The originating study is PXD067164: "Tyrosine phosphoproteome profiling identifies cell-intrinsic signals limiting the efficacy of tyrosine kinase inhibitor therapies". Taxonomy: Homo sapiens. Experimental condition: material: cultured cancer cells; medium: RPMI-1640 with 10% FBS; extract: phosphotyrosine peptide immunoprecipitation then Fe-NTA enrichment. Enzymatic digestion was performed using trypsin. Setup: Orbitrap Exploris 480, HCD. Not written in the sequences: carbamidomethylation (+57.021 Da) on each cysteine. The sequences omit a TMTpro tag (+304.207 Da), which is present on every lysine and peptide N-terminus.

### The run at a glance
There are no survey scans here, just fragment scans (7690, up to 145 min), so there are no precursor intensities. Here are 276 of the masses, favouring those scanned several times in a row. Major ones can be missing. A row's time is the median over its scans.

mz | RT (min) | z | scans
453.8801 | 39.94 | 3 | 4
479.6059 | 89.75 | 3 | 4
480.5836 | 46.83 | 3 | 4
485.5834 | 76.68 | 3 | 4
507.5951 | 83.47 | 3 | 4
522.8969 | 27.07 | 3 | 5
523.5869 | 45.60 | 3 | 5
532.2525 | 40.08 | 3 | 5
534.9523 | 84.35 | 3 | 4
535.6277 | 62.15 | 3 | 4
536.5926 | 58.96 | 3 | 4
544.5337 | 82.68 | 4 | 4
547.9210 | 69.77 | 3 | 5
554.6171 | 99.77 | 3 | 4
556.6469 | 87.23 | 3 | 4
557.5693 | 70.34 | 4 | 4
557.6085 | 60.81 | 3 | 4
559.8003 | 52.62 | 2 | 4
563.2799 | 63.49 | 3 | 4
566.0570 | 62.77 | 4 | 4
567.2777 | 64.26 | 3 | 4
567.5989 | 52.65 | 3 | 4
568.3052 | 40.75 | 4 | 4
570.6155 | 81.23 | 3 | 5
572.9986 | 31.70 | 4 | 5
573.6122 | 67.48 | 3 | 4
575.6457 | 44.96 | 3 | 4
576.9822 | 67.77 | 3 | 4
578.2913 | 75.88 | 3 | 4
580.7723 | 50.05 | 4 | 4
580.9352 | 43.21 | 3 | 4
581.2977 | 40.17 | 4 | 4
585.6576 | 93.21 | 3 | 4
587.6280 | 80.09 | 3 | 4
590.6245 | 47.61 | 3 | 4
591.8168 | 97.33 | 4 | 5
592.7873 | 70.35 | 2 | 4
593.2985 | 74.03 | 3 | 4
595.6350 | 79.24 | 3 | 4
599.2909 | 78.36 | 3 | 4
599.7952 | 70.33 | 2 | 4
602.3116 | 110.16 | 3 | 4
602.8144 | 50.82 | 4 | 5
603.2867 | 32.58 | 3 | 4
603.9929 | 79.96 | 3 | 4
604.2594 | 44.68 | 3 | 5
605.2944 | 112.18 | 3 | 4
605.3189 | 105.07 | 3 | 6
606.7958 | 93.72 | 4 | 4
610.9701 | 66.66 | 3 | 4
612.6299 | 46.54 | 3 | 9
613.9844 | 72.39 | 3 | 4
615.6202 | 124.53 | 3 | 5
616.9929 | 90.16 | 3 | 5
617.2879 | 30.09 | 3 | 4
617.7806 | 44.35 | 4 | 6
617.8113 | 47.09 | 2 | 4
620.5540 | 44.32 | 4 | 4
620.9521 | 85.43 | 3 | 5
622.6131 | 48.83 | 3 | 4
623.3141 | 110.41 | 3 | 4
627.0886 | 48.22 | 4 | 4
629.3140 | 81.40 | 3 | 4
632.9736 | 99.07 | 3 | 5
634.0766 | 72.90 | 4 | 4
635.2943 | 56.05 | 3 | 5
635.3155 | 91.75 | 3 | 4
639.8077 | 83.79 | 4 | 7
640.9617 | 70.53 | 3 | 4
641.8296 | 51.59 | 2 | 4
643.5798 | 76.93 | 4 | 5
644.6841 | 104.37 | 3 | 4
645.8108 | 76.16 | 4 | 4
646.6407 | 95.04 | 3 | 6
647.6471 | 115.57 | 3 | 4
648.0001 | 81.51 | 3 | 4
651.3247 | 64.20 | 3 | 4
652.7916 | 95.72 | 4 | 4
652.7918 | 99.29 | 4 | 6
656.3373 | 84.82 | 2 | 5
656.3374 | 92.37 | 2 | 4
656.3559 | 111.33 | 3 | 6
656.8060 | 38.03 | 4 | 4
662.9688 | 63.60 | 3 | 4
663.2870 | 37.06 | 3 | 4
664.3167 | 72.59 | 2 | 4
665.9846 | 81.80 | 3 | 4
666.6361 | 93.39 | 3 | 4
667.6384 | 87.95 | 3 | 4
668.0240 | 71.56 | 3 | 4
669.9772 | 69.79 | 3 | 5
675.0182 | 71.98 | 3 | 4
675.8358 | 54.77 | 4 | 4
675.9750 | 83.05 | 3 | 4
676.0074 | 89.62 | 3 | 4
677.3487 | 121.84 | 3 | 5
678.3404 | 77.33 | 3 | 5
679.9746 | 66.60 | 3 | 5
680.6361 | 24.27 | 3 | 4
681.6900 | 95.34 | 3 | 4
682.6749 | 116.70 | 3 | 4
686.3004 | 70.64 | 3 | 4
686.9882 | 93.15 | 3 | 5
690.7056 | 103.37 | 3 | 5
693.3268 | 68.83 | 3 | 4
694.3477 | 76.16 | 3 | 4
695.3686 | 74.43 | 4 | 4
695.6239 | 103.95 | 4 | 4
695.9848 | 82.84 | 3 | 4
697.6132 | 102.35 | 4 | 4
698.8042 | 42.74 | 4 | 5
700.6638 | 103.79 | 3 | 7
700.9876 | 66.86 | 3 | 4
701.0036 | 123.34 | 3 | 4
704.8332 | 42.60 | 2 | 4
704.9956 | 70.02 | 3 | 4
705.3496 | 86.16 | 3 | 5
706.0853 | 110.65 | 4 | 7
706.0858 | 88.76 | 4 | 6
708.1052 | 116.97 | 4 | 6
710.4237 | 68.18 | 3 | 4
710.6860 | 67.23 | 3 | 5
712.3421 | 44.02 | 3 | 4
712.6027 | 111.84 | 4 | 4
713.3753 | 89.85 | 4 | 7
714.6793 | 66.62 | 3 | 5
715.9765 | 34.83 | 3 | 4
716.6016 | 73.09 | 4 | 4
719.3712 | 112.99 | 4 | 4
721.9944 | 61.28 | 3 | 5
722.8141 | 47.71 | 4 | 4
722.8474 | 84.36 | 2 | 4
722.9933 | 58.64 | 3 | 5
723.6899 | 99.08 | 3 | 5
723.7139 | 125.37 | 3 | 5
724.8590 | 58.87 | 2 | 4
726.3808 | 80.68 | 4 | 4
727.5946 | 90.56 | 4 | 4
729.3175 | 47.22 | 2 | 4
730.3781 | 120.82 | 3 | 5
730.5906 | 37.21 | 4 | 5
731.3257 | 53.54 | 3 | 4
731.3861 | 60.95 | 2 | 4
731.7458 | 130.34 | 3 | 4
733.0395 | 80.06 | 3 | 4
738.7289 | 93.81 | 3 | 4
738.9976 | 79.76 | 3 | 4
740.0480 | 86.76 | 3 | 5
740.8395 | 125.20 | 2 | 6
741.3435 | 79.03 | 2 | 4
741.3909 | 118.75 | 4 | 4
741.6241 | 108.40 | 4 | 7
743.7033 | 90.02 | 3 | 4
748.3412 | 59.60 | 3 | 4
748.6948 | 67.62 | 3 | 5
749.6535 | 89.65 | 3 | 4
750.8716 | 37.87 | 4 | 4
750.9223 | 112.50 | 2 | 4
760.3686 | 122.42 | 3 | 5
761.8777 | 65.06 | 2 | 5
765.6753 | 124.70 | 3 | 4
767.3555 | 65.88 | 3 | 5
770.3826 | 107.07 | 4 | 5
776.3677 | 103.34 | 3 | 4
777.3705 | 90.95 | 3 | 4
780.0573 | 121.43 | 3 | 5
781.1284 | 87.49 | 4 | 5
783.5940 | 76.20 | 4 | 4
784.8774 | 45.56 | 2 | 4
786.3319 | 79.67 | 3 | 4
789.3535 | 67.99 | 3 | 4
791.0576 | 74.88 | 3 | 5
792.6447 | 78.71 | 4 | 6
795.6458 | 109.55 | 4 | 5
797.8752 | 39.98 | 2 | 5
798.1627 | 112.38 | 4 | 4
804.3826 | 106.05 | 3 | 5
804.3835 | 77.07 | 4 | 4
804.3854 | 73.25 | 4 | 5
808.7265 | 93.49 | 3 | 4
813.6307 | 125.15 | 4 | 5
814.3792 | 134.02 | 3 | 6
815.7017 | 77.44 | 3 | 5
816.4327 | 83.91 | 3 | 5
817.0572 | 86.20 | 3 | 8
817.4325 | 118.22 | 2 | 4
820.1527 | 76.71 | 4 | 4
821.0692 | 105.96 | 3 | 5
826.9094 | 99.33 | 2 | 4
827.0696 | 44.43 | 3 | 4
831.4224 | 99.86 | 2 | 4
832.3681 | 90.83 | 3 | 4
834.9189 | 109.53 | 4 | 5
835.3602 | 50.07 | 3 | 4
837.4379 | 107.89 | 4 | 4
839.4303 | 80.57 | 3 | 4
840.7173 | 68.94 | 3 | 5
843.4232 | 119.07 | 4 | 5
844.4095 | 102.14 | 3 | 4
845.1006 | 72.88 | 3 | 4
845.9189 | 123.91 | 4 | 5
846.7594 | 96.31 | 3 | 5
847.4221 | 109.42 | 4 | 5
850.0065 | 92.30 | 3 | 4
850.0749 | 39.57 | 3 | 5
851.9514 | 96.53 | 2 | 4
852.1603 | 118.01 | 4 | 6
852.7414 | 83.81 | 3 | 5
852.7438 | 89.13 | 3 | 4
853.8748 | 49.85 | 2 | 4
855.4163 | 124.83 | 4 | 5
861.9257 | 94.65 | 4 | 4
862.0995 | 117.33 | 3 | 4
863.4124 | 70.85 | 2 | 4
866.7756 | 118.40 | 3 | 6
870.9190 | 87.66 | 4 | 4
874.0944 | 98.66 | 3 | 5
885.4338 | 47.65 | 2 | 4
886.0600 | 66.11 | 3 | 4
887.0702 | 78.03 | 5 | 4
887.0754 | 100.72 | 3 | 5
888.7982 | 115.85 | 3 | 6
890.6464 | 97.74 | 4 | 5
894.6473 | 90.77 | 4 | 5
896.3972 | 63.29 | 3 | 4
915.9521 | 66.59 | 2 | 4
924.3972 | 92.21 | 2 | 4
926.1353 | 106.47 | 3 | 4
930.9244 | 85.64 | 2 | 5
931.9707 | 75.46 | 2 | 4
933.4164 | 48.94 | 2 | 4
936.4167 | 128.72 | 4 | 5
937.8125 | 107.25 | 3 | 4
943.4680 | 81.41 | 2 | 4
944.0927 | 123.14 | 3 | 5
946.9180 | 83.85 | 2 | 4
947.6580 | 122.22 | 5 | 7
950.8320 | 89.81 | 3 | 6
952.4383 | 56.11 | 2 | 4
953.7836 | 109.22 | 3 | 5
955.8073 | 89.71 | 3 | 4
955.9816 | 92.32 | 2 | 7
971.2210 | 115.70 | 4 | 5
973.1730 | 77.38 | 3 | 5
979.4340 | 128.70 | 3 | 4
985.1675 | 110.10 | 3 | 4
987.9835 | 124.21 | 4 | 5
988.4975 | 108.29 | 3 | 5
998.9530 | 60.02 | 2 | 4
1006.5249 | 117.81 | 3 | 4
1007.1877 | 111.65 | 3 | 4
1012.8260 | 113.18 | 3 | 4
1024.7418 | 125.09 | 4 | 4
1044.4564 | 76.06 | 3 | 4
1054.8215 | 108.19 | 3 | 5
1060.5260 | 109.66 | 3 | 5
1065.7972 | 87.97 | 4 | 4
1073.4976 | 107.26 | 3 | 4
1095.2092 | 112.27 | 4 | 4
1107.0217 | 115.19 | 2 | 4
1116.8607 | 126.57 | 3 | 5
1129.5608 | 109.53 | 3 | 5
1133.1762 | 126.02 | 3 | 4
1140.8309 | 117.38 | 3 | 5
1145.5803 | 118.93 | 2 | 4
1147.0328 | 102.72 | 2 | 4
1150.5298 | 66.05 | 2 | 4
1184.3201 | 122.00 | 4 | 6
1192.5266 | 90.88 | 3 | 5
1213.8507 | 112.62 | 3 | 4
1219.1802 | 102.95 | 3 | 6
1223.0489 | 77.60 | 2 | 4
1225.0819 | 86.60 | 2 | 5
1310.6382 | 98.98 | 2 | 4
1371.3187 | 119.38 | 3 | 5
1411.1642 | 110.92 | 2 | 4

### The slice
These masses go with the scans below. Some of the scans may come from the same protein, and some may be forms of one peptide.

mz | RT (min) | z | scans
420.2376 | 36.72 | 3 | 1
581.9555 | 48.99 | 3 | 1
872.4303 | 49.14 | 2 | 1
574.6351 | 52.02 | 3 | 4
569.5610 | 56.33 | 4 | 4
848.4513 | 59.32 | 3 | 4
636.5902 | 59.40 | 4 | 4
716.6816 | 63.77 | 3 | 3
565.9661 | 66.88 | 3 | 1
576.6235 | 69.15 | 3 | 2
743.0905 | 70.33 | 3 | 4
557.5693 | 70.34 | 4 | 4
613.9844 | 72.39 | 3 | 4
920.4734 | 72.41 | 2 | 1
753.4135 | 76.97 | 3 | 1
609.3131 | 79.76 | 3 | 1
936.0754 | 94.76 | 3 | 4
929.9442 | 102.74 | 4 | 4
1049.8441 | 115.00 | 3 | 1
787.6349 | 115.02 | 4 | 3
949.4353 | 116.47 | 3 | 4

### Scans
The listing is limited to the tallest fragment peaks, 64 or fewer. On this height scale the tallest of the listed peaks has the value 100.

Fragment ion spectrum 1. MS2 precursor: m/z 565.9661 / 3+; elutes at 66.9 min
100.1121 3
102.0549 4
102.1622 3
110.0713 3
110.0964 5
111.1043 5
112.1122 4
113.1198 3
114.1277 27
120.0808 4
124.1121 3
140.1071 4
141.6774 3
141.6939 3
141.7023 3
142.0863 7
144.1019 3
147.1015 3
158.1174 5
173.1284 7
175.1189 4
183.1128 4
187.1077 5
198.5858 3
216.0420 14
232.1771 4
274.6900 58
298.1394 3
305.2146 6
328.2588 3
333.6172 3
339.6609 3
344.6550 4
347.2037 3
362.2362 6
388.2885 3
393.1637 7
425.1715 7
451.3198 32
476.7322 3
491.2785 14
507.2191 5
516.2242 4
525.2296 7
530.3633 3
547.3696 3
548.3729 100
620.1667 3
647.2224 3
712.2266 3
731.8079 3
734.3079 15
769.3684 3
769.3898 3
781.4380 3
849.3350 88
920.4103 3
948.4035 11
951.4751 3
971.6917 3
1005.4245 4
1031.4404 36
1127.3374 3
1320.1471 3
Candidate sequences:
  GEY[+79.9663]DVTVPK: confident
From: Neuroblast differentiation-associated protein AHNAK (AHNAK, Q09666)
Labelled peaks: immonium E at 102.05, immonium Y(ph) at 216.04, y2++ at 274.69, intact tag at 305.21, b1 at 362.24, y1 at 451.32, b2 at 491.28, y2-H2O at 530.36, y2 at 548.37, b3 at 734.31, b4 at 849.34, a5 at 920.41, b5 at 948.40, b6-H2O at 1031.44

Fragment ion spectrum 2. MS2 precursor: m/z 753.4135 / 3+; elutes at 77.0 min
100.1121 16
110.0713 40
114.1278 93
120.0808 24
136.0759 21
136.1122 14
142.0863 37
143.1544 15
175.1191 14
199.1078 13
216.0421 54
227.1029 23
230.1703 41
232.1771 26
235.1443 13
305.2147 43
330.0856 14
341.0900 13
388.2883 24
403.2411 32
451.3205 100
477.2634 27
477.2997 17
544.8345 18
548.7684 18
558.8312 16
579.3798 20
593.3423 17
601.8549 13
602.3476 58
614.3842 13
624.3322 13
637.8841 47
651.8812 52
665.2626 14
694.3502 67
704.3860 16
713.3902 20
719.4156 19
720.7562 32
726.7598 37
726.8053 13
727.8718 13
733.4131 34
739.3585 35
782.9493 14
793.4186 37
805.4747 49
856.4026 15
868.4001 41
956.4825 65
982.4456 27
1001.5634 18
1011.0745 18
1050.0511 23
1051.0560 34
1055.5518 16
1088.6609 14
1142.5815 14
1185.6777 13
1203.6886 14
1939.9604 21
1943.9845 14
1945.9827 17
Candidate sequences:
  KESYSVYVY[+79.9663]K: confident
From: Histone H2B type 1-D (H2BC5, P58876) (or a close relative)
Labelled peaks: immonium Y at 136.08, immonium Y(ph) at 216.04, intact tag at 305.21, y1 at 451.32, b3++ at 477.30, b4++ at 558.83, b5-H2O++ at 593.34, b5++ at 602.35, b6++ at 651.88, y2 at 694.35, p-H3PO4+++ at 720.76, b7++ at 733.41, b8++ at 782.95, y3 at 793.42, y4 at 956.48, y5 at 1055.55, y6 at 1142.58, b5-H2O at 1185.68, b5 at 1203.69

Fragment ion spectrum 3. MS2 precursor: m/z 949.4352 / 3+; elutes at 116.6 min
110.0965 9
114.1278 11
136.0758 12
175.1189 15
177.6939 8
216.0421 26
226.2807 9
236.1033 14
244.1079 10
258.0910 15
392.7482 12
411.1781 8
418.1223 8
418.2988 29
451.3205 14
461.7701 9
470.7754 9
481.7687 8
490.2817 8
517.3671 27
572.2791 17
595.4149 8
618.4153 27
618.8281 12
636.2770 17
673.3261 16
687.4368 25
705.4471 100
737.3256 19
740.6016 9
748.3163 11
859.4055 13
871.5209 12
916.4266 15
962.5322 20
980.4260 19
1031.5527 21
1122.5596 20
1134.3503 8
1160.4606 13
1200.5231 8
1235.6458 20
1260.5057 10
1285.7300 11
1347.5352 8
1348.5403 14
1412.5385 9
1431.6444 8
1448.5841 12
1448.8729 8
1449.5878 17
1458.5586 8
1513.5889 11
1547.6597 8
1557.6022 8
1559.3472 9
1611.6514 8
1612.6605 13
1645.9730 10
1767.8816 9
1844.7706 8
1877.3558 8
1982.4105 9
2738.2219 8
Candidate sequences:
  LVTSPCCIVTSTY[+79.9663]GWTANM[+15.9949]ER: leaning
  LVTSPCCIVTS[+79.9663]TYGWTANM[+15.9949]ER: doubtful
  LVTSPCCIVTST[+79.9663]YGWTANM[+15.9949]ER: doubtful
From: Heat shock protein HSP 90-alpha (HSP90AA1, P07900)
Labelled peaks (top candidate): immonium Y at 136.08, y1 at 175.12, immonium Y(ph) at 216.04, internal PCC at 418.12, b1 at 418.30, b2 at 517.37, y5-CH4SO at 572.28, b3 at 618.42, y5 at 636.28, y6-CH4SO at 673.33, b4-H2O at 687.44, b4 at 705.45, y6 at 737.33, y7-CH4SO at 859.41, y8-CH4SO at 916.43, b6 at 962.53, y8 at 980.43, b7 at 1122.56, b8 at 1235.65, y10-CH4SO at 1260.51, y11-CH4SO at 1347.54, y11-CH4SO M+1 at 1348.54, y12-CH4SO at 1448.58, y12-CH4SO M+1 at 1449.59, y13-CH4SO at 1547.66, y13 at 1611.65, y13 M+1 at 1612.66

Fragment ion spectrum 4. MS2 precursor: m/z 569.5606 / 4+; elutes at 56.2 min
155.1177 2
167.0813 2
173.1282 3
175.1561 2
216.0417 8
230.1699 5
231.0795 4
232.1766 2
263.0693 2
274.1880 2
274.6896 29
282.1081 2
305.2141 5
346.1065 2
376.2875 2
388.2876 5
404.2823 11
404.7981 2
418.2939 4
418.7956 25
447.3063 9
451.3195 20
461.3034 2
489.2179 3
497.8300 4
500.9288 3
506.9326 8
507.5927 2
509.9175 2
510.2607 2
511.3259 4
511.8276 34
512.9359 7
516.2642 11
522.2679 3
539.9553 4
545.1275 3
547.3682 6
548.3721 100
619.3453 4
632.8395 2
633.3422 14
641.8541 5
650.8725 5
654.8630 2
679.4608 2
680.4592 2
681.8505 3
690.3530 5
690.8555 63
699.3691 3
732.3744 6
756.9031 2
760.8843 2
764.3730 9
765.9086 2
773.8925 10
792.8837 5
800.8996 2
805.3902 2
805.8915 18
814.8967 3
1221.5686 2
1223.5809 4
Candidate sequences:
  VKGEY[+79.9663]DM[+15.9949]TVPK: confident
From: Neuroblast differentiation-associated protein AHNAK (AHNAK, Q09666)
Labelled peaks: immonium Y(ph) at 216.04, internal DM[+15.9949] at 263.07, y2++ at 274.69, intact tag at 305.21, a1 at 376.29, b1 at 404.28, b2++ at 418.80, b3++ at 447.31, y1 at 451.32, b4++ at 511.83, internal GEY[+79.9663]D at 545.13, y2 at 548.37, b5++ at 633.34, b6-H2O++ at 681.85, b6++ at 690.86, b7++ at 764.37, b8-H2O++ at 805.89, b8++ at 814.90

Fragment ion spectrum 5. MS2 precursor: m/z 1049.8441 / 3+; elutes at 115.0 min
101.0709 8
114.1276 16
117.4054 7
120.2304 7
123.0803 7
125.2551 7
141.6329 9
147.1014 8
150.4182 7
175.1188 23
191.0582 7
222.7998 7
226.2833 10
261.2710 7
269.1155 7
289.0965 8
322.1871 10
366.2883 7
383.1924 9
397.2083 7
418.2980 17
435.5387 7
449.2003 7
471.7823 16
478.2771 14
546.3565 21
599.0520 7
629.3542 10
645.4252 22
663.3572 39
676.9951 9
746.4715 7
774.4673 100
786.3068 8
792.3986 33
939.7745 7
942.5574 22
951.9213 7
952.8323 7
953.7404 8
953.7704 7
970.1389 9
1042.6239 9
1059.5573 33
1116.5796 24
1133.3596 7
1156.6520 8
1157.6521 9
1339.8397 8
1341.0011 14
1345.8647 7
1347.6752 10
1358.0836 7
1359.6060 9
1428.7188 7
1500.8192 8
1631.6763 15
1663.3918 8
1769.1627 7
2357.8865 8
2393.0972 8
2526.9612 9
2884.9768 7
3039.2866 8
Candidate sequences:
  LQVEPAVDTSGVQCY[+79.9663]GPGIEGQGVFR: confident
From: Filamin-A (FLNA, P21333)
Labelled peaks: immonium Q at 101.07, y1 at 175.12, internal QC at 289.10, y2 at 322.19, internal PAVD at 383.19, internal VEPA at 397.21, b1 at 418.30, y4 at 478.28, b2 at 546.36, b3 at 645.43, y6 at 663.36, a4 at 746.47, b4 at 774.47, y7 at 792.40, b6 at 942.56, y10 at 1059.56, y11 at 1116.58, b8 at 1156.65, b8 M+1 at 1157.65, y12 at 1359.61, b12 at 1500.82

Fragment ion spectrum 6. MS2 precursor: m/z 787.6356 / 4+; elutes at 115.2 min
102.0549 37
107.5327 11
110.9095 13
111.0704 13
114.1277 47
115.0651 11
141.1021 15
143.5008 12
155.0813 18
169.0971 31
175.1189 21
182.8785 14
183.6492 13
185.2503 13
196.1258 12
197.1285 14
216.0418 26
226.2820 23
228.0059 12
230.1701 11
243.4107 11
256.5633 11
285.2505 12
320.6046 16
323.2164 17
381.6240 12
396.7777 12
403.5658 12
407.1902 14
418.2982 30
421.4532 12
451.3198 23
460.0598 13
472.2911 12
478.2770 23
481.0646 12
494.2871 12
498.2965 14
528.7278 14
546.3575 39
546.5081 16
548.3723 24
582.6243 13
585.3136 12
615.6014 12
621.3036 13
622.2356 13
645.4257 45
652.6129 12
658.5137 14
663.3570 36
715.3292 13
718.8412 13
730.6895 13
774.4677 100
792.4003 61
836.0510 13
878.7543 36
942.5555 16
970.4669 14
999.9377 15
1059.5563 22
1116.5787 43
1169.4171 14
Same neutral mass as scan 5, at another charge and at about the same time. The peaks in common include that scan's b4, b6, y1, y4, y6, y7, y10 and y11.
Candidate sequences:
  LQVEPAVDTSGVQCY[+79.9663]GPGIEGQGVFR: leaning
  LQVEPAVDT[+79.9663]SGVQCYGPGIEGQGVFR: doubtful
From: Filamin-A (FLNA, P21333)
Labelled peaks (top candidate): immonium E at 102.05, y1 at 175.12, immonium Y(ph) at 216.04, b1 at 418.30, y4 at 478.28, b2 at 546.36, b3 at 645.43, y6 at 663.36, b4 at 774.47, y7 at 792.40, b6 at 942.56, y10 at 1059.56, y11 at 1116.58

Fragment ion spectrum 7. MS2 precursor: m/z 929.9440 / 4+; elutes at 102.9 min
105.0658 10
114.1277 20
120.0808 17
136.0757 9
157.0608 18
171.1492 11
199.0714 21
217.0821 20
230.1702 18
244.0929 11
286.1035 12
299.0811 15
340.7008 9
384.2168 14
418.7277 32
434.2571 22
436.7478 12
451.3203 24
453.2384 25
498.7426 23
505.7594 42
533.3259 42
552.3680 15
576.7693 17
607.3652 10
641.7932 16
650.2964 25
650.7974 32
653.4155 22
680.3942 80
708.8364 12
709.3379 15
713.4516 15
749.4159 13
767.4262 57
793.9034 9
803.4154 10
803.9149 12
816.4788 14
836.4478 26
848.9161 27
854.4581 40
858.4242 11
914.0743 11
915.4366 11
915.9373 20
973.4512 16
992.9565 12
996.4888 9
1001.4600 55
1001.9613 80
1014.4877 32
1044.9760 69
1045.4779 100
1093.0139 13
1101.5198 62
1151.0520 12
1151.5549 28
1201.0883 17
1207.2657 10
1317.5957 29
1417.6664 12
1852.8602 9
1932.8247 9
Candidate sequences:
  EVFSSCSSEVVLSGDDEEY[+79.9663]QRIYTTK: confident
From: Neuroblast differentiation-associated protein AHNAK (AHNAK, Q09666)
Labelled peaks: immonium F at 120.08, immonium Y at 136.08, internal SE-H2O at 199.07, internal SE at 217.08, b1 at 434.26, y1 at 451.32, b2 at 533.33, y2 at 552.37, y7++ at 607.37, y3 at 653.42, b3 at 680.39, b4-H2O at 749.42, b4 at 767.43, y4 at 816.48, b5-H2O at 836.45, y10-H2O++ at 848.92, b5 at 854.46, y11++ at 915.44, y11++ M+1 at 915.94, y13++ at 1001.46, y13++ M+1 at 1001.96, b6 at 1014.49, y14++ at 1044.98, y14++ M+1 at 1045.48, y15-NH3++ at 1093.01, b7 at 1101.52, y16++ at 1151.05, y16++ M+1 at 1151.55, b9 at 1317.60

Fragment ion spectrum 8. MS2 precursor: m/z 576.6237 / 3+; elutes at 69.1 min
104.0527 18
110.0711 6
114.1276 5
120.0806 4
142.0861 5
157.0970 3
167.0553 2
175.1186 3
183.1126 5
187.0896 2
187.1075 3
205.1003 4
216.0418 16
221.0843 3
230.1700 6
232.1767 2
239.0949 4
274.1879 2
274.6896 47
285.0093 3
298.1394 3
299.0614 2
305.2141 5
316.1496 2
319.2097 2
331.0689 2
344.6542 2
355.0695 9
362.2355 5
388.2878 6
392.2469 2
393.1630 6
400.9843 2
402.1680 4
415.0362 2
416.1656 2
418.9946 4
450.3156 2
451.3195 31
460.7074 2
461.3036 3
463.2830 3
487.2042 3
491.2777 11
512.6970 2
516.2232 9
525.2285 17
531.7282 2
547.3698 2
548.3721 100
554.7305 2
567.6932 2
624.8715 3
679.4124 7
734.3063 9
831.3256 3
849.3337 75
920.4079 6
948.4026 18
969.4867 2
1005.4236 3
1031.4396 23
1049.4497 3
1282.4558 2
Candidate sequences:
  GEY[+79.9663]DVTMPK: confident
From: Neuroblast differentiation-associated protein AHNAK (AHNAK, Q09666)
Labelled peaks: immonium M at 104.05, immonium Y(ph) at 216.04, y2++ at 274.69, internal DVT-H2O at 298.14, intact tag at 305.21, internal DVT at 316.15, b1 at 362.24, y1 at 451.32, a2 at 463.28, b2 at 491.28, y2 at 548.37, y3 at 679.41, b3 at 734.31, b4-H2O at 831.33, b4 at 849.33, a5 at 920.41, b5 at 948.40, b6-H2O at 1031.44, b6 at 1049.45

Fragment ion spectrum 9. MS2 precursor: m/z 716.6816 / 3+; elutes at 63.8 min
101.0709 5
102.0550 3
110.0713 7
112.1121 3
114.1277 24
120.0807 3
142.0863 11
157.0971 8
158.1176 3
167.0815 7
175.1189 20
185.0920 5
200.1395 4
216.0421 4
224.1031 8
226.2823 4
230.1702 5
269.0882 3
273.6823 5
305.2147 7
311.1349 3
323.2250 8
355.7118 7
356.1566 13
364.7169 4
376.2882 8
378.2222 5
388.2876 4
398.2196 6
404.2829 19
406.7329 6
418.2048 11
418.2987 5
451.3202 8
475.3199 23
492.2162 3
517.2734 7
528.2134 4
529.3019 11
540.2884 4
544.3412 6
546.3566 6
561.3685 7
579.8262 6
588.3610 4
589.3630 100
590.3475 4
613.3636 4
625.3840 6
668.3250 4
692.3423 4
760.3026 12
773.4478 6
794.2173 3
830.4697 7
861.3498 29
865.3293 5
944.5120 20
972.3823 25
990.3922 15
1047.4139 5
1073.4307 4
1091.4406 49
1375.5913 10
Candidate sequences:
  VANPSGNLTETY[+79.9663]VQDR: confident
From: Filamin-A (FLNA, P21333)
Labelled peaks: immonium Q at 101.07, immonium E at 102.06, internal PS-CO at 157.10, internal PS-H2O at 167.08, y1 at 175.12, internal PS at 185.09, immonium Y(ph) at 216.04, intact tag at 305.21, internal NPSG at 356.16, a1 at 376.29, b1 at 404.28, y3 at 418.20, b2 at 475.32, y4 at 517.27, a3 at 561.37, b3 at 589.36, y5 at 760.30, b5 at 773.45, b6 at 830.47, y6 at 861.35, b7 at 944.51, y7-H2O at 972.38, y7 at 990.39, y8-H2O at 1073.43, y8 at 1091.44, y11 at 1375.59

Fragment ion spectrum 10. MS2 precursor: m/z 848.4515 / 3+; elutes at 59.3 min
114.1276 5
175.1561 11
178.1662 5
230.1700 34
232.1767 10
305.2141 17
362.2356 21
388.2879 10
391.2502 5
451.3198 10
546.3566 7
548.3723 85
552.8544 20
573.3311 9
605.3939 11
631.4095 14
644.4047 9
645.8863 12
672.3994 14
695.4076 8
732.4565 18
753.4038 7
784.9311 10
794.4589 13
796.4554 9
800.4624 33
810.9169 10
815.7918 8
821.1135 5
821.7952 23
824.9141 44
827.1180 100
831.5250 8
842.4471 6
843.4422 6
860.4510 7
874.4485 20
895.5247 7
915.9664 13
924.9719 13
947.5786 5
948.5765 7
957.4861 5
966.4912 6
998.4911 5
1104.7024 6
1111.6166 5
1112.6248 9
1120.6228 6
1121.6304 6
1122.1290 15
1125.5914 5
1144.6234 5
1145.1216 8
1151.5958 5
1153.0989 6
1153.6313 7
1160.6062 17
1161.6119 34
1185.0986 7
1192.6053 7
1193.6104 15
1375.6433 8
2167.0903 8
Compared with scan 8, the neutral mass is about 815.48 Da heavier. The peaks in common include that scan's b1, y1 and y2.
Candidate sequences:
  GPNVKGEY[+79.9663]DVTM[+15.9949]PK: confident
From: Neuroblast differentiation-associated protein AHNAK (AHNAK, Q09666)
Labelled peaks: intact tag at 305.21, b1 at 362.24, y1 at 451.32, y2 at 548.37, b5++ at 552.85, b3 at 573.33, y3-CH4SO at 631.41, a4 at 644.40, b7++ at 645.89, b4 at 672.40, y3 at 695.41, y4-CH4SO at 732.46, y4 at 796.46, p-H3PO4+++ at 815.79, b9++ at 824.91, p-CH4SO+++ at 827.12, y5-CH4SO at 831.53, p-H2O+++ at 842.45, b10++ at 874.45, y5 at 895.52, b11-H2O++ at 915.97, b11++ at 924.97, b12++ at 998.49, b5 at 1104.70, y9-CH4SO at 1375.64

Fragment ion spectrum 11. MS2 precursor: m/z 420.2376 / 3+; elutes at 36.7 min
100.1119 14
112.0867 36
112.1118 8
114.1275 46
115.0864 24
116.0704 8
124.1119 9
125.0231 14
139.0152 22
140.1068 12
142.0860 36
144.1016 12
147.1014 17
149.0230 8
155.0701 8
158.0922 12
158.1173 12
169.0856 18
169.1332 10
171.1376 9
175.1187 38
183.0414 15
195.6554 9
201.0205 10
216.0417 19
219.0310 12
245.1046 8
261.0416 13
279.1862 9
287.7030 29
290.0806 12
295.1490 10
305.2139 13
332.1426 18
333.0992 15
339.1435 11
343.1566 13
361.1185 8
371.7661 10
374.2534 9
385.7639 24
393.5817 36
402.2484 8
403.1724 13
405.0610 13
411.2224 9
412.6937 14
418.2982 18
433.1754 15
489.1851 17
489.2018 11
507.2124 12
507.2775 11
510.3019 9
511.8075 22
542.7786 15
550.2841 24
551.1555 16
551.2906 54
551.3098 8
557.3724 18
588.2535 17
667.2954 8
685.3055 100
Candidate sequences:
  LRPVY[+79.9663]AR: confident
From: Exosome complex component MTR3 (EXOSC6, Q5RKV6)
Labelled peaks: immonium R-NH3 at 112.09, y1-NH3 at 158.09, y1 at 175.12, immonium Y(ph) at 216.04, b2-NH3++ at 279.19, b2++ at 287.70, intact tag at 305.21, y5++ at 343.16, b4++ at 385.76, y6-NH3++ at 412.69, b1 at 418.30, y3 at 489.19, b5++ at 507.28, b2-NH3 at 557.37, y4 at 588.25, y5 at 685.31

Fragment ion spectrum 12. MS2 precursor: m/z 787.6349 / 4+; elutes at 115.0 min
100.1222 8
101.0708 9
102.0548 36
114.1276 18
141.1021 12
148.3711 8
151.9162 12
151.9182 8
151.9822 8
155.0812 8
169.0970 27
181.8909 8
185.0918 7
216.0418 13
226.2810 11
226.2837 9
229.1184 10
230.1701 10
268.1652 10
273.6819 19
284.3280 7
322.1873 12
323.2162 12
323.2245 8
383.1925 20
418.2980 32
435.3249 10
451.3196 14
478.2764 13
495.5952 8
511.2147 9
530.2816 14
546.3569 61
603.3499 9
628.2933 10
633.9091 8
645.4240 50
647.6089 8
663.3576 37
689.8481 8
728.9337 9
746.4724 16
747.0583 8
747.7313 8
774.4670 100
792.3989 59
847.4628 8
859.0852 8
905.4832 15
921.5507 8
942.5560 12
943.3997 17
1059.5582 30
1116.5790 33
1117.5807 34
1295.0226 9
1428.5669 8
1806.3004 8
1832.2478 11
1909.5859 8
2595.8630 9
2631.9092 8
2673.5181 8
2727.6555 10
The same neutral mass as scan 5, at another charge and at about the same time. Recurring here: that scan's b4, b6, y2, y4, y6, y7, y10 and y11.
Candidate sequences:
  LQVEPAVDTSGVQCY[+79.9663]GPGIEGQGVFR: leaning
  LQVEPAVDT[+79.9663]SGVQCYGPGIEGQGVFR: doubtful
  LQVEPAVDTS[+79.9663]GVQCYGPGIEGQGVFR: doubtful
From: Filamin-A (FLNA, P21333)
Labelled peaks (top candidate): immonium Q at 101.07, immonium E at 102.05, internal PA-CO at 141.10, internal GP at 155.08, internal PA at 169.10, immonium Y(ph) at 216.04, internal VE at 229.12, internal PAV at 268.17, y2 at 322.19, internal PAVD at 383.19, b1 at 418.30, y4 at 478.28, y10++ at 530.28, b2 at 546.36, b3 at 645.42, y6 at 663.36, a4 at 746.47, b4 at 774.47, y7 at 792.40, y8 at 905.48, b6 at 942.56, y10 at 1059.56, y11 at 1116.58, y11 M+1 at 1117.58

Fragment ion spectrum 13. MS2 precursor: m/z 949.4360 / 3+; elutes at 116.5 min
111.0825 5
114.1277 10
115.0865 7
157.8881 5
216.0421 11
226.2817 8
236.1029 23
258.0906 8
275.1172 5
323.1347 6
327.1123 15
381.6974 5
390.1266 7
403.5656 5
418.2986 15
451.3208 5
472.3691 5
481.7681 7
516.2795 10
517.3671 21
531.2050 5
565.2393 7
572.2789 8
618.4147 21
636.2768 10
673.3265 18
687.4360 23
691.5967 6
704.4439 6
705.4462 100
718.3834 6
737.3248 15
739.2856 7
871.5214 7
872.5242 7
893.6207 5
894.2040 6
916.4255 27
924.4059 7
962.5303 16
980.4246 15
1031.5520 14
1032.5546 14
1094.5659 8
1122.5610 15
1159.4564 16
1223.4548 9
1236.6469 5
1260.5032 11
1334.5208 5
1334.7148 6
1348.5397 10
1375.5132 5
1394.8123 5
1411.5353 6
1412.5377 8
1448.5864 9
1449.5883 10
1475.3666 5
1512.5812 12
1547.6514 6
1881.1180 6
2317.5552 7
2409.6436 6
Candidate sequences:
  LVTSPCCIVTSTY[+79.9663]GWTANM[+15.9949]ER: confident
From: Heat shock protein HSP 90-alpha (HSP90AA1, P07900)
Labelled peaks: immonium Y(ph) at 216.04, internal PC at 258.09, b1 at 418.30, b2 at 517.37, internal PCCI at 531.21, y4 at 565.24, y5-CH4SO at 572.28, b3 at 618.41, y5 at 636.28, y6-CH4SO at 673.33, b4-H2O at 687.44, b4 at 705.45, y6 at 737.32, y8-CH4SO at 916.43, b6 at 962.53, y8 at 980.42, a7 at 1094.57, b7 at 1122.56, y9-CH4SO at 1159.46, y9 at 1223.45, y10-CH4SO at 1260.50, b9 at 1334.71, y11 at 1411.54, y11 M+1 at 1412.54, y12-CH4SO at 1448.59, y12-CH4SO M+1 at 1449.59, y12 at 1512.58, y13-CH4SO at 1547.65

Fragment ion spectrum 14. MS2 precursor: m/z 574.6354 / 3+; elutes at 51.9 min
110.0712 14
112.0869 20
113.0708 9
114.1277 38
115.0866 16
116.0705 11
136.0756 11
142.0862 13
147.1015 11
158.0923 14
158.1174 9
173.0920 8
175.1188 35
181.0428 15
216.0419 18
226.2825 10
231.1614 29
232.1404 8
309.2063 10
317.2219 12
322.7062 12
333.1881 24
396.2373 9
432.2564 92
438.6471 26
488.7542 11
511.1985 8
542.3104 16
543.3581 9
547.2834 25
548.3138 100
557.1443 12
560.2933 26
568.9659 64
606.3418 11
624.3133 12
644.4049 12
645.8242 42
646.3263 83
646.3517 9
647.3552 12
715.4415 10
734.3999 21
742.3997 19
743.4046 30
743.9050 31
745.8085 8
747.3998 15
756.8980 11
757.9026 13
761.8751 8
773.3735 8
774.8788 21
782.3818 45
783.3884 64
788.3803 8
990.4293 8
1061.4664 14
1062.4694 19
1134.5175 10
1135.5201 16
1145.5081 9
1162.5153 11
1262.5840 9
Candidate sequences:
  RVTAY[+79.9663]TVDVTGR: confident
From: Neuroblast differentiation-associated protein AHNAK (AHNAK, Q09666)
Labelled peaks: immonium R-NH3 at 112.09, immonium Y at 136.08, y1-NH3 at 158.09, y1 at 175.12, immonium Y(ph) at 216.04, b1++ at 231.16, y2 at 232.14, b3-NH3++ at 322.71, y3 at 333.19, y4 at 432.26, b2-NH3 at 543.36, y5 at 547.28, b3-NH3 at 644.40, b8++ at 645.82, y6 at 646.35, b4-NH3 at 715.44, y7 at 747.40, y8 at 990.43, y9 at 1061.47, y10 at 1162.52

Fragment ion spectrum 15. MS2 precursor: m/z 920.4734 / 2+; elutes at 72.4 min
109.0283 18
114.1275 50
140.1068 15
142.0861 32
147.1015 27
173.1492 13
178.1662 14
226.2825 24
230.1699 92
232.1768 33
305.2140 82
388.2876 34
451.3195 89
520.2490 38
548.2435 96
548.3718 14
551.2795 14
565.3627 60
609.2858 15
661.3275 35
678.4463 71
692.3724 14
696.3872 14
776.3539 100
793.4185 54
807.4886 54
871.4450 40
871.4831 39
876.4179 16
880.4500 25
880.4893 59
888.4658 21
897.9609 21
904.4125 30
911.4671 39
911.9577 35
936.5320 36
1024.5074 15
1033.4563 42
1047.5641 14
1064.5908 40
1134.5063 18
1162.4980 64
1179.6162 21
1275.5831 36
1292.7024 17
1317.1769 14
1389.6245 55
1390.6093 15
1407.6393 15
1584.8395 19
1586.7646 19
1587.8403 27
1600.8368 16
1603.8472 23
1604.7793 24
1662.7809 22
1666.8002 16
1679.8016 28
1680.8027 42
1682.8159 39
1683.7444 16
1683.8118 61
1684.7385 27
Candidate sequences:
  Y[+79.9663]IDQEELNK: confident
From: Heat shock protein HSP 90-alpha (HSP90AA1, P07900) (or a close relative)
Labelled peaks: intact tag at 305.21, y1 at 451.32, a1 at 520.25, b1 at 548.24, y2 at 565.36, b2 at 661.33, y3 at 678.45, b3 at 776.35, y4 at 807.49, p-H3PO4++ at 871.48, a4 at 876.42, b4 at 904.41, p-H2O++ at 911.47, p-NH3++ at 911.96, y5 at 936.53, b5 at 1033.46, y6-NH3 at 1047.56, y6 at 1064.59, a6 at 1134.51, b6 at 1162.50, y7 at 1179.62, b7 at 1275.58, y8 at 1292.70, b8 at 1389.62

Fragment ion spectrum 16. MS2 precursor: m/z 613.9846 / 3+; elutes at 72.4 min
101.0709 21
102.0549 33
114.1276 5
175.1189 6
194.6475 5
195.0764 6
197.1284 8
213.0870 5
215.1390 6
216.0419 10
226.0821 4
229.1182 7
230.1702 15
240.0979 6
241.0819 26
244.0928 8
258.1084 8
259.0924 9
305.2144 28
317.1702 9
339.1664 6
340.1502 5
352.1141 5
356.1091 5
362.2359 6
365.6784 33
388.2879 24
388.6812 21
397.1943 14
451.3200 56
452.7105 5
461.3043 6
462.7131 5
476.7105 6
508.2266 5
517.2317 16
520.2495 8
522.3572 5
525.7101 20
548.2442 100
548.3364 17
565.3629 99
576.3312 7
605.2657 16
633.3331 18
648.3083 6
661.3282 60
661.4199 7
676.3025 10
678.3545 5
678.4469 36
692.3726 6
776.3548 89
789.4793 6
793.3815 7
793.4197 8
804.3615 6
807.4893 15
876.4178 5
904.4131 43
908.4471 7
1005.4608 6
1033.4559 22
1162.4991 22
Same neutral mass as scan 15, at another charge and at about the same time. The peaks in common include that scan's b3, b4, b5, b6, y1, y2, y3 and y4.
Candidate sequences:
  Y[+79.9663]IDQEELNK: confident
From: Heat shock protein HSP 90-alpha (HSP90AA1, P07900) (or a close relative)
Labelled peaks: immonium Q at 101.07, immonium E at 102.05, immonium Y(ph) at 216.04, internal ID at 229.12, internal QE-H2O at 240.10, internal EE-H2O at 241.08, internal DQ at 244.09, internal QE at 258.11, internal EE at 259.09, intact tag at 305.21, y1 at 451.32, a1 at 520.25, b1 at 548.24, y2-NH3 at 548.34, y2 at 565.36, a2 at 633.33, b2 at 661.33, y3-NH3 at 661.42, y3 at 678.45, b3 at 776.35, y4-H2O at 789.48, y4 at 807.49, a4 at 876.42, b4 at 904.41, a5 at 1005.46, b5 at 1033.46, b6 at 1162.50

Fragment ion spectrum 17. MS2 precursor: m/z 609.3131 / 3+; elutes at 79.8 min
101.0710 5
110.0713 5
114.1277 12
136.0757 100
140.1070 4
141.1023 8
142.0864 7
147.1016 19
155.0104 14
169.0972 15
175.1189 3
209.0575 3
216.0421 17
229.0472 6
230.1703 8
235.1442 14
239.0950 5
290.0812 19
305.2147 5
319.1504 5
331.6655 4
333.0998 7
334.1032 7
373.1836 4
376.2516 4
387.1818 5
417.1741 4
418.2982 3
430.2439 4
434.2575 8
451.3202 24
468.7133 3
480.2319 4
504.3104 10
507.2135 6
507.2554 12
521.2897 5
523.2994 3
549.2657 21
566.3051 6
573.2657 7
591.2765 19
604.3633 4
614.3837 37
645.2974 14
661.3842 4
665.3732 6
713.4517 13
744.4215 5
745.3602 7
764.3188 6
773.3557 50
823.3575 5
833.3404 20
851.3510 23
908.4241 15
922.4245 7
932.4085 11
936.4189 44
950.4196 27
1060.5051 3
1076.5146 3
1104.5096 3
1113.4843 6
Candidate sequences:
  ESY[+79.9663]SVYVYK: confident
From: Histone H2B type 1-D (H2BC5, P58876) (or a close relative)
Labelled peaks: immonium Y at 136.08, immonium Y(ph) at 216.04, intact tag at 305.21, y4-NH3++ at 430.24, b1 at 434.26, y1 at 451.32, b2 at 521.29, y6-NH3++ at 523.30, y2 at 614.38, y3 at 713.45, b3 at 764.32, a4 at 823.36, b4-H2O at 833.34, b4 at 851.35, a5 at 922.42, b5-H2O at 932.41, b5 at 950.42, b6 at 1113.48

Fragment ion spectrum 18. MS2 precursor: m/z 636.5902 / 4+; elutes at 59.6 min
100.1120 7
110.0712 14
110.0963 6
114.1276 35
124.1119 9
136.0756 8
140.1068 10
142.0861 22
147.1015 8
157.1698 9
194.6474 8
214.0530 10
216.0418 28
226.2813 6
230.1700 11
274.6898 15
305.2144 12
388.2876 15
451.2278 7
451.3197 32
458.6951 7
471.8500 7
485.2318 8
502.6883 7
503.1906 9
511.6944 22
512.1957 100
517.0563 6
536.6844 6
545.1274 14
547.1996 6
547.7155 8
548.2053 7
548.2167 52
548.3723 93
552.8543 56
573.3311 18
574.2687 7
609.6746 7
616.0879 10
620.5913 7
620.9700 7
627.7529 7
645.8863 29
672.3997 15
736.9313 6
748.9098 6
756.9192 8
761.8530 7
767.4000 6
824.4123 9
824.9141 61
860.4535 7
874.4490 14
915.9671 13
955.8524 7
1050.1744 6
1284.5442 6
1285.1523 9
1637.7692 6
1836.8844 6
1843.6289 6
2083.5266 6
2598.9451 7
Same neutral mass as scan 10, in a different charge state and at about the same time. The peaks in common include that scan's b3, b4, b5++, b7++, b9++, b10++, y1 and y2.
Candidate sequences:
  GPNVKGEY[+79.9663]DVTM[+15.9949]PK: confident
From: Neuroblast differentiation-associated protein AHNAK (AHNAK, Q09666)
Labelled peaks: immonium Y at 136.08, immonium Y(ph) at 216.04, y2++ at 274.69, intact tag at 305.21, y1 at 451.32, internal GEY[+79.9663]D at 545.13, y2 at 548.37, b5++ at 552.85, b3 at 573.33, p-CH4SO++++ at 620.59, b7++ at 645.89, b4 at 672.40, b8++ at 767.40, b9++ at 824.91, b10++ at 874.45, b11-H2O++ at 915.97

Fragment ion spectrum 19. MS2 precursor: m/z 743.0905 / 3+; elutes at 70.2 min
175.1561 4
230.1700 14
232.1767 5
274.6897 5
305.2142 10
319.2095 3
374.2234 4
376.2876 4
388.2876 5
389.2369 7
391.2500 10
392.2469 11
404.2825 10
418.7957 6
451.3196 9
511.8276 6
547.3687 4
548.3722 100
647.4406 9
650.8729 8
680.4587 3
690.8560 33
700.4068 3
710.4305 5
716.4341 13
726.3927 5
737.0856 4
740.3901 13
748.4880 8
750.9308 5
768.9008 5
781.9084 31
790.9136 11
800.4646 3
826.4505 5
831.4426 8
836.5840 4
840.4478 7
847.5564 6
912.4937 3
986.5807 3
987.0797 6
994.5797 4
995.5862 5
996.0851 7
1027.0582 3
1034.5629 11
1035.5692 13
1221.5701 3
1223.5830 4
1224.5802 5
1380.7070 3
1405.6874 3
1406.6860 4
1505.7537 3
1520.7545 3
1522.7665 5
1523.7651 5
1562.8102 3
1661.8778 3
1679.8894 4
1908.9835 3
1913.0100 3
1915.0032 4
Against scan 1, the neutral mass is about 531.37 Da heavier. The peaks in common include scan 1's y1, y2 and y2++. Shifted by that mass: scan 1's b4 to 1380.71 (b6 here).
Candidate sequences:
  VKGEY[+79.9663]DVTVPK: confident
From: Neuroblast differentiation-associated protein AHNAK (AHNAK, Q09666)
Labelled peaks: y2++ at 274.69, intact tag at 305.21, a1 at 376.29, b1 at 404.28, b2++ at 418.80, y1 at 451.32, b4++ at 511.83, y2 at 548.37, y3 at 647.44, b6++ at 690.86, p-H3PO4+++ at 710.43, p-H2O+++ at 737.09, b7++ at 740.39, y4 at 748.49, b8-H2O++ at 781.91, b8++ at 790.91, b9-H2O++ at 831.44, b2 at 836.58, b9++ at 840.45, y5 at 847.56, y10++ at 912.49, b6 at 1380.71, b8-H2O at 1562.81, b9-H2O at 1661.88, b9 at 1679.89

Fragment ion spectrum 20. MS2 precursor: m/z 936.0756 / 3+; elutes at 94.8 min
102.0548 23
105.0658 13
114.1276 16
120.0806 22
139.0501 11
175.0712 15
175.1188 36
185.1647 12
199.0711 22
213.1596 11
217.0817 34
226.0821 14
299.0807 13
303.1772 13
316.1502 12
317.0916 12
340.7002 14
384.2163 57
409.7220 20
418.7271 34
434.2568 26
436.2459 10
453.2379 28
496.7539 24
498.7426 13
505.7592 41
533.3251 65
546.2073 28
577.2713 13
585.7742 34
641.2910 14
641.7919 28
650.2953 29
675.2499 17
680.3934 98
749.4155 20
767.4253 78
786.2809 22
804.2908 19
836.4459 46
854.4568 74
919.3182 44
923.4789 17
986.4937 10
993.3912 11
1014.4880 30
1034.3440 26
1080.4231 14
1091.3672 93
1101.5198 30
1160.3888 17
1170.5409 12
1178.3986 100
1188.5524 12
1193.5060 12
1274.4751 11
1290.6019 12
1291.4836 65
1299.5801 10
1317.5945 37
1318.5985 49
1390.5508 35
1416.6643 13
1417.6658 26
Against scan 7, the neutral mass is about 910.54 Da lighter. Shared peaks include that scan's b1, b2, b3, b4, b5, b6, b7 and b9.
Candidate sequences:
  EVFSSCSSEVVLSGDDEEY[+79.9663]QR: confident
From: Neuroblast differentiation-associated protein AHNAK (AHNAK, Q09666)
Labelled peaks: immonium E at 102.05, immonium F at 120.08, internal SS at 175.07, y1 at 175.12, internal VL-CO at 185.16, internal SE-H2O at 199.07, internal VL at 213.16, internal SE at 217.08, y2 at 303.18, internal SEV at 316.15, b1 at 434.26, b2 at 533.33, y3 at 546.21, y4 at 675.25, b3 at 680.39, b4-H2O at 749.42, b4 at 767.43, y5-H2O at 786.28, y5 at 804.29, b5-H2O at 836.45, b5 at 854.46, y6 at 919.32, a6 at 986.49, b6 at 1014.49, y7 at 1034.34, y8 at 1091.37, b7 at 1101.52, y9-H2O at 1160.39, b8-H2O at 1170.54, y9 at 1178.40, b8 at 1188.55, y10 at 1291.48, b9-H2O at 1299.58, b9 at 1317.59, b9 M+1 at 1318.60, y11 at 1390.55, b10 at 1416.66

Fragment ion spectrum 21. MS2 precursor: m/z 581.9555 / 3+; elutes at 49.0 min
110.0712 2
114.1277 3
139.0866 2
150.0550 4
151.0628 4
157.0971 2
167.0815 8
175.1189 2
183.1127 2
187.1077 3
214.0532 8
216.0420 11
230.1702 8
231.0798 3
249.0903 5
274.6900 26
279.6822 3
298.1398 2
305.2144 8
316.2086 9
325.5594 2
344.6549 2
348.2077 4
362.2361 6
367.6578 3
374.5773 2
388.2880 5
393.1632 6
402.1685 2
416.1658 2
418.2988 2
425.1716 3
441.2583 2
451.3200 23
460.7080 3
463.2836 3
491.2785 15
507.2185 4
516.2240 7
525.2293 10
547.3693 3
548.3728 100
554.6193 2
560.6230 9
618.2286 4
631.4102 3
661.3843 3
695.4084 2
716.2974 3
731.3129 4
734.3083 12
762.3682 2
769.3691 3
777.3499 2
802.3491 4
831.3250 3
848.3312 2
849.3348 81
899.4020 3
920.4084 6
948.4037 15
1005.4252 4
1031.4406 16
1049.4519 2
Relative to scan 8, this peptide measures about 16.00 Da heavier. Recurring here: that scan's b2, b3, b4, b5, b6, y1, y2 and y2++. Moved by the same mass: scan 8's y3 to 695.41.
Candidate sequences:
  GEY[+79.9663]DVTM[+15.9949]PK: confident
From: Neuroblast differentiation-associated protein AHNAK (AHNAK, Q09666)
Labelled peaks: immonium Y(ph) at 216.04, internal TM[+15.9949]-H2O at 231.08, internal TM[+15.9949] at 249.09, y2++ at 274.69, intact tag at 305.21, y3-CH4SO++ at 316.21, y3++ at 348.21, b1 at 362.24, y1 at 451.32, a2 at 463.28, b2 at 491.28, y2 at 548.37, p-CH4SO+++ at 560.62, y3-CH4SO at 631.41, y3 at 695.41, b3-H2O at 716.30, b3 at 734.31, b4-H2O at 831.33, b4 at 849.33, a5 at 920.41, b5 at 948.40, b6-H2O at 1031.44, b6 at 1049.45

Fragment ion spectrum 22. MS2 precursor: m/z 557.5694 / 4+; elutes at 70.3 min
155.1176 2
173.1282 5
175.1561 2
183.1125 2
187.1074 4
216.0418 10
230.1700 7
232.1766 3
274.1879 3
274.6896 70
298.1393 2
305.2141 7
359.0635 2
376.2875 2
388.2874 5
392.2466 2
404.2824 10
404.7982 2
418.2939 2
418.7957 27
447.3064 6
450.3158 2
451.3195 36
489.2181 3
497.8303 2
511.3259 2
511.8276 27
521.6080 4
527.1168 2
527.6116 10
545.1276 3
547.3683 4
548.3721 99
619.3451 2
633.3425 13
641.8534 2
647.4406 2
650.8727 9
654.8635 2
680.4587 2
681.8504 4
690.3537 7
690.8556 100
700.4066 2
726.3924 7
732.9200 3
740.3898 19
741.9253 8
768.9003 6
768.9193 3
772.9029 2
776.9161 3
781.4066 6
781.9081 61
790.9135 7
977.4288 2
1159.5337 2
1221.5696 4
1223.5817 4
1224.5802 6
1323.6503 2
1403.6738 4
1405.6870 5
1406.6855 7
The same neutral mass as scan 19, in a different charge state and at about the same time. Recurring here: that scan's b4++, b6++, b7++, b8++, y1, y2, y2++ and y3.
Candidate sequences:
  VKGEY[+79.9663]DVTVPK: confident
From: Neuroblast differentiation-associated protein AHNAK (AHNAK, Q09666)
Labelled peaks: immonium Y(ph) at 216.04, y2++ at 274.69, intact tag at 305.21, internal Y[+79.9663]D at 359.06, a1 at 376.29, b1 at 404.28, b2++ at 418.80, b3++ at 447.31, y1 at 451.32, b4++ at 511.83, internal GEY[+79.9663]D at 545.13, y2 at 548.37, b5++ at 633.34, y3 at 647.44, b6-H2O++ at 681.85, b6++ at 690.86, b7++ at 740.39, b8-H2O++ at 781.91, b8++ at 790.91

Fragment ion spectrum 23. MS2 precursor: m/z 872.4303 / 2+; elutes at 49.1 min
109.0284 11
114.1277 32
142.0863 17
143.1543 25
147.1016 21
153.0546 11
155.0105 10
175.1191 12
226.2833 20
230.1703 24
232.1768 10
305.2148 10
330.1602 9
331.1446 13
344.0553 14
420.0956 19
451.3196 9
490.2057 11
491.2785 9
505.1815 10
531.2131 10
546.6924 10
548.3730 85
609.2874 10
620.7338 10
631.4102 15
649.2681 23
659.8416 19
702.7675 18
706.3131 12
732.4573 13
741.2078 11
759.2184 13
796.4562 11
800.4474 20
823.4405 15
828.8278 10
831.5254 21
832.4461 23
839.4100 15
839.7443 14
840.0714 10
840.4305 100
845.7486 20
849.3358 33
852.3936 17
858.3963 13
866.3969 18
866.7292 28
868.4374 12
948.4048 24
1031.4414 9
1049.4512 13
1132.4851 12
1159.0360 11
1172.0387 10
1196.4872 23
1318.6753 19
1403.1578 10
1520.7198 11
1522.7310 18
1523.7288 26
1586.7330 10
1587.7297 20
The same neutral mass as scan 21, in a different charge state and at about the same time. Shared peaks include scan 21's b2, b4, b5, b6, y1 and y2.
Candidate sequences:
  GEY[+79.9663]DVTM[+15.9949]PK: confident
From: Neuroblast differentiation-associated protein AHNAK (AHNAK, Q09666)
Labelled peaks: intact tag at 305.21, y1 at 451.32, b2 at 491.28, y2 at 548.37, y3-CH4SO at 631.41, a3 at 706.31, y4-CH4SO at 732.46, y4 at 796.46, p-H3PO4++ at 823.44, y5-CH4SO at 831.53, p-CH4SO++ at 840.43, b4 at 849.34, b5 at 948.40, b6-H2O at 1031.44, b6 at 1049.45, b7-CH4SO at 1132.49, b7 at 1196.49

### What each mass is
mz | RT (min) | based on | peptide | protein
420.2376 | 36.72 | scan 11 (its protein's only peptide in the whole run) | LRPVY[+79.9663]AR | EXOSC6 (rests on one peptide)
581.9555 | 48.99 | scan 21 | GEY[+79.9663]DVTM[+15.9949]PK | AHNAK
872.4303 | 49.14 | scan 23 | GEY[+79.9663]DVTM[+15.9949]PK | AHNAK
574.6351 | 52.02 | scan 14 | RVTAY[+79.9663]TVDVTGR | AHNAK
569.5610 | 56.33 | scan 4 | VKGEY[+79.9663]DM[+15.9949]TVPK | AHNAK
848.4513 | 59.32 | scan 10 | GPNVKGEY[+79.9663]DVTM[+15.9949]PK | AHNAK
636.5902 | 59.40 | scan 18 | GPNVKGEY[+79.9663]DVTM[+15.9949]PK | AHNAK
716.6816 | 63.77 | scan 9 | VANPSGNLTETY[+79.9663]VQDR | FLNA
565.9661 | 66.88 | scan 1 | GEY[+79.9663]DVTVPK | AHNAK
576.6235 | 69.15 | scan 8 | GEY[+79.9663]DVTMPK | AHNAK
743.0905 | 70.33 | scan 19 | VKGEY[+79.9663]DVTVPK | AHNAK
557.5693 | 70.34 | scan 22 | VKGEY[+79.9663]DVTVPK | AHNAK
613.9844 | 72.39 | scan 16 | Y[+79.9663]IDQEELNK | HSP90AA1 (or a close relative)
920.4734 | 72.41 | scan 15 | Y[+79.9663]IDQEELNK | HSP90AA1 (or a close relative)
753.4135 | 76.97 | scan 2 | KESYSVYVY[+79.9663]K | H2BC5 (or a close relative)
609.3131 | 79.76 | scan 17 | ESY[+79.9663]SVYVYK | H2BC5 (or a close relative)
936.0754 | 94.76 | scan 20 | EVFSSCSSEVVLSGDDEEY[+79.9663]QR | AHNAK
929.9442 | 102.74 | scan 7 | EVFSSCSSEVVLSGDDEEY[+79.9663]QRIYTTK | AHNAK
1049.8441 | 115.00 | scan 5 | LQVEPAVDTSGVQCY[+79.9663]GPGIEGQGVFR | FLNA
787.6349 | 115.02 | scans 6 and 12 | LQVEPAVDTSGVQCY[+79.9663]GPGIEGQGVFR (site uncertain) | FLNA
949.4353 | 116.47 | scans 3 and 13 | LVTSPCCIVTSTY[+79.9663]GWTANM[+15.9949]ER | HSP90AA1

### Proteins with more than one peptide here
- Scans 1, 4, 7, 8, 10, 14, 18, 19, 20, 21, 22 and 23: 8 peptides of Neuroblast differentiation-associated protein AHNAK (AHNAK, Q09666). These scans cover residues 103-128, 156-167, 711-721, 829-842 and 960-970 of its 5890 residues.
- Scans 2 and 17: 2 peptides of Histone H2B type 1-D (H2BC5, P58876). These scans cover residues 35-44 of its 126 residues. Each could also come from a close relative.
- Scans 3, 13, 15 and 16: 2 peptides of Heat shock protein HSP 90-alpha (HSP90AA1, P07900). These scans cover residues 284-292 and 592-612 of its 732 residues. 1 of the peptides could also come from a close relative.
- Scans 5, 6, 9 and 12: 2 peptides of Filamin-A (FLNA, P21333). These scans cover residues 1247-1272 and 1297-1312 of its 2647 residues.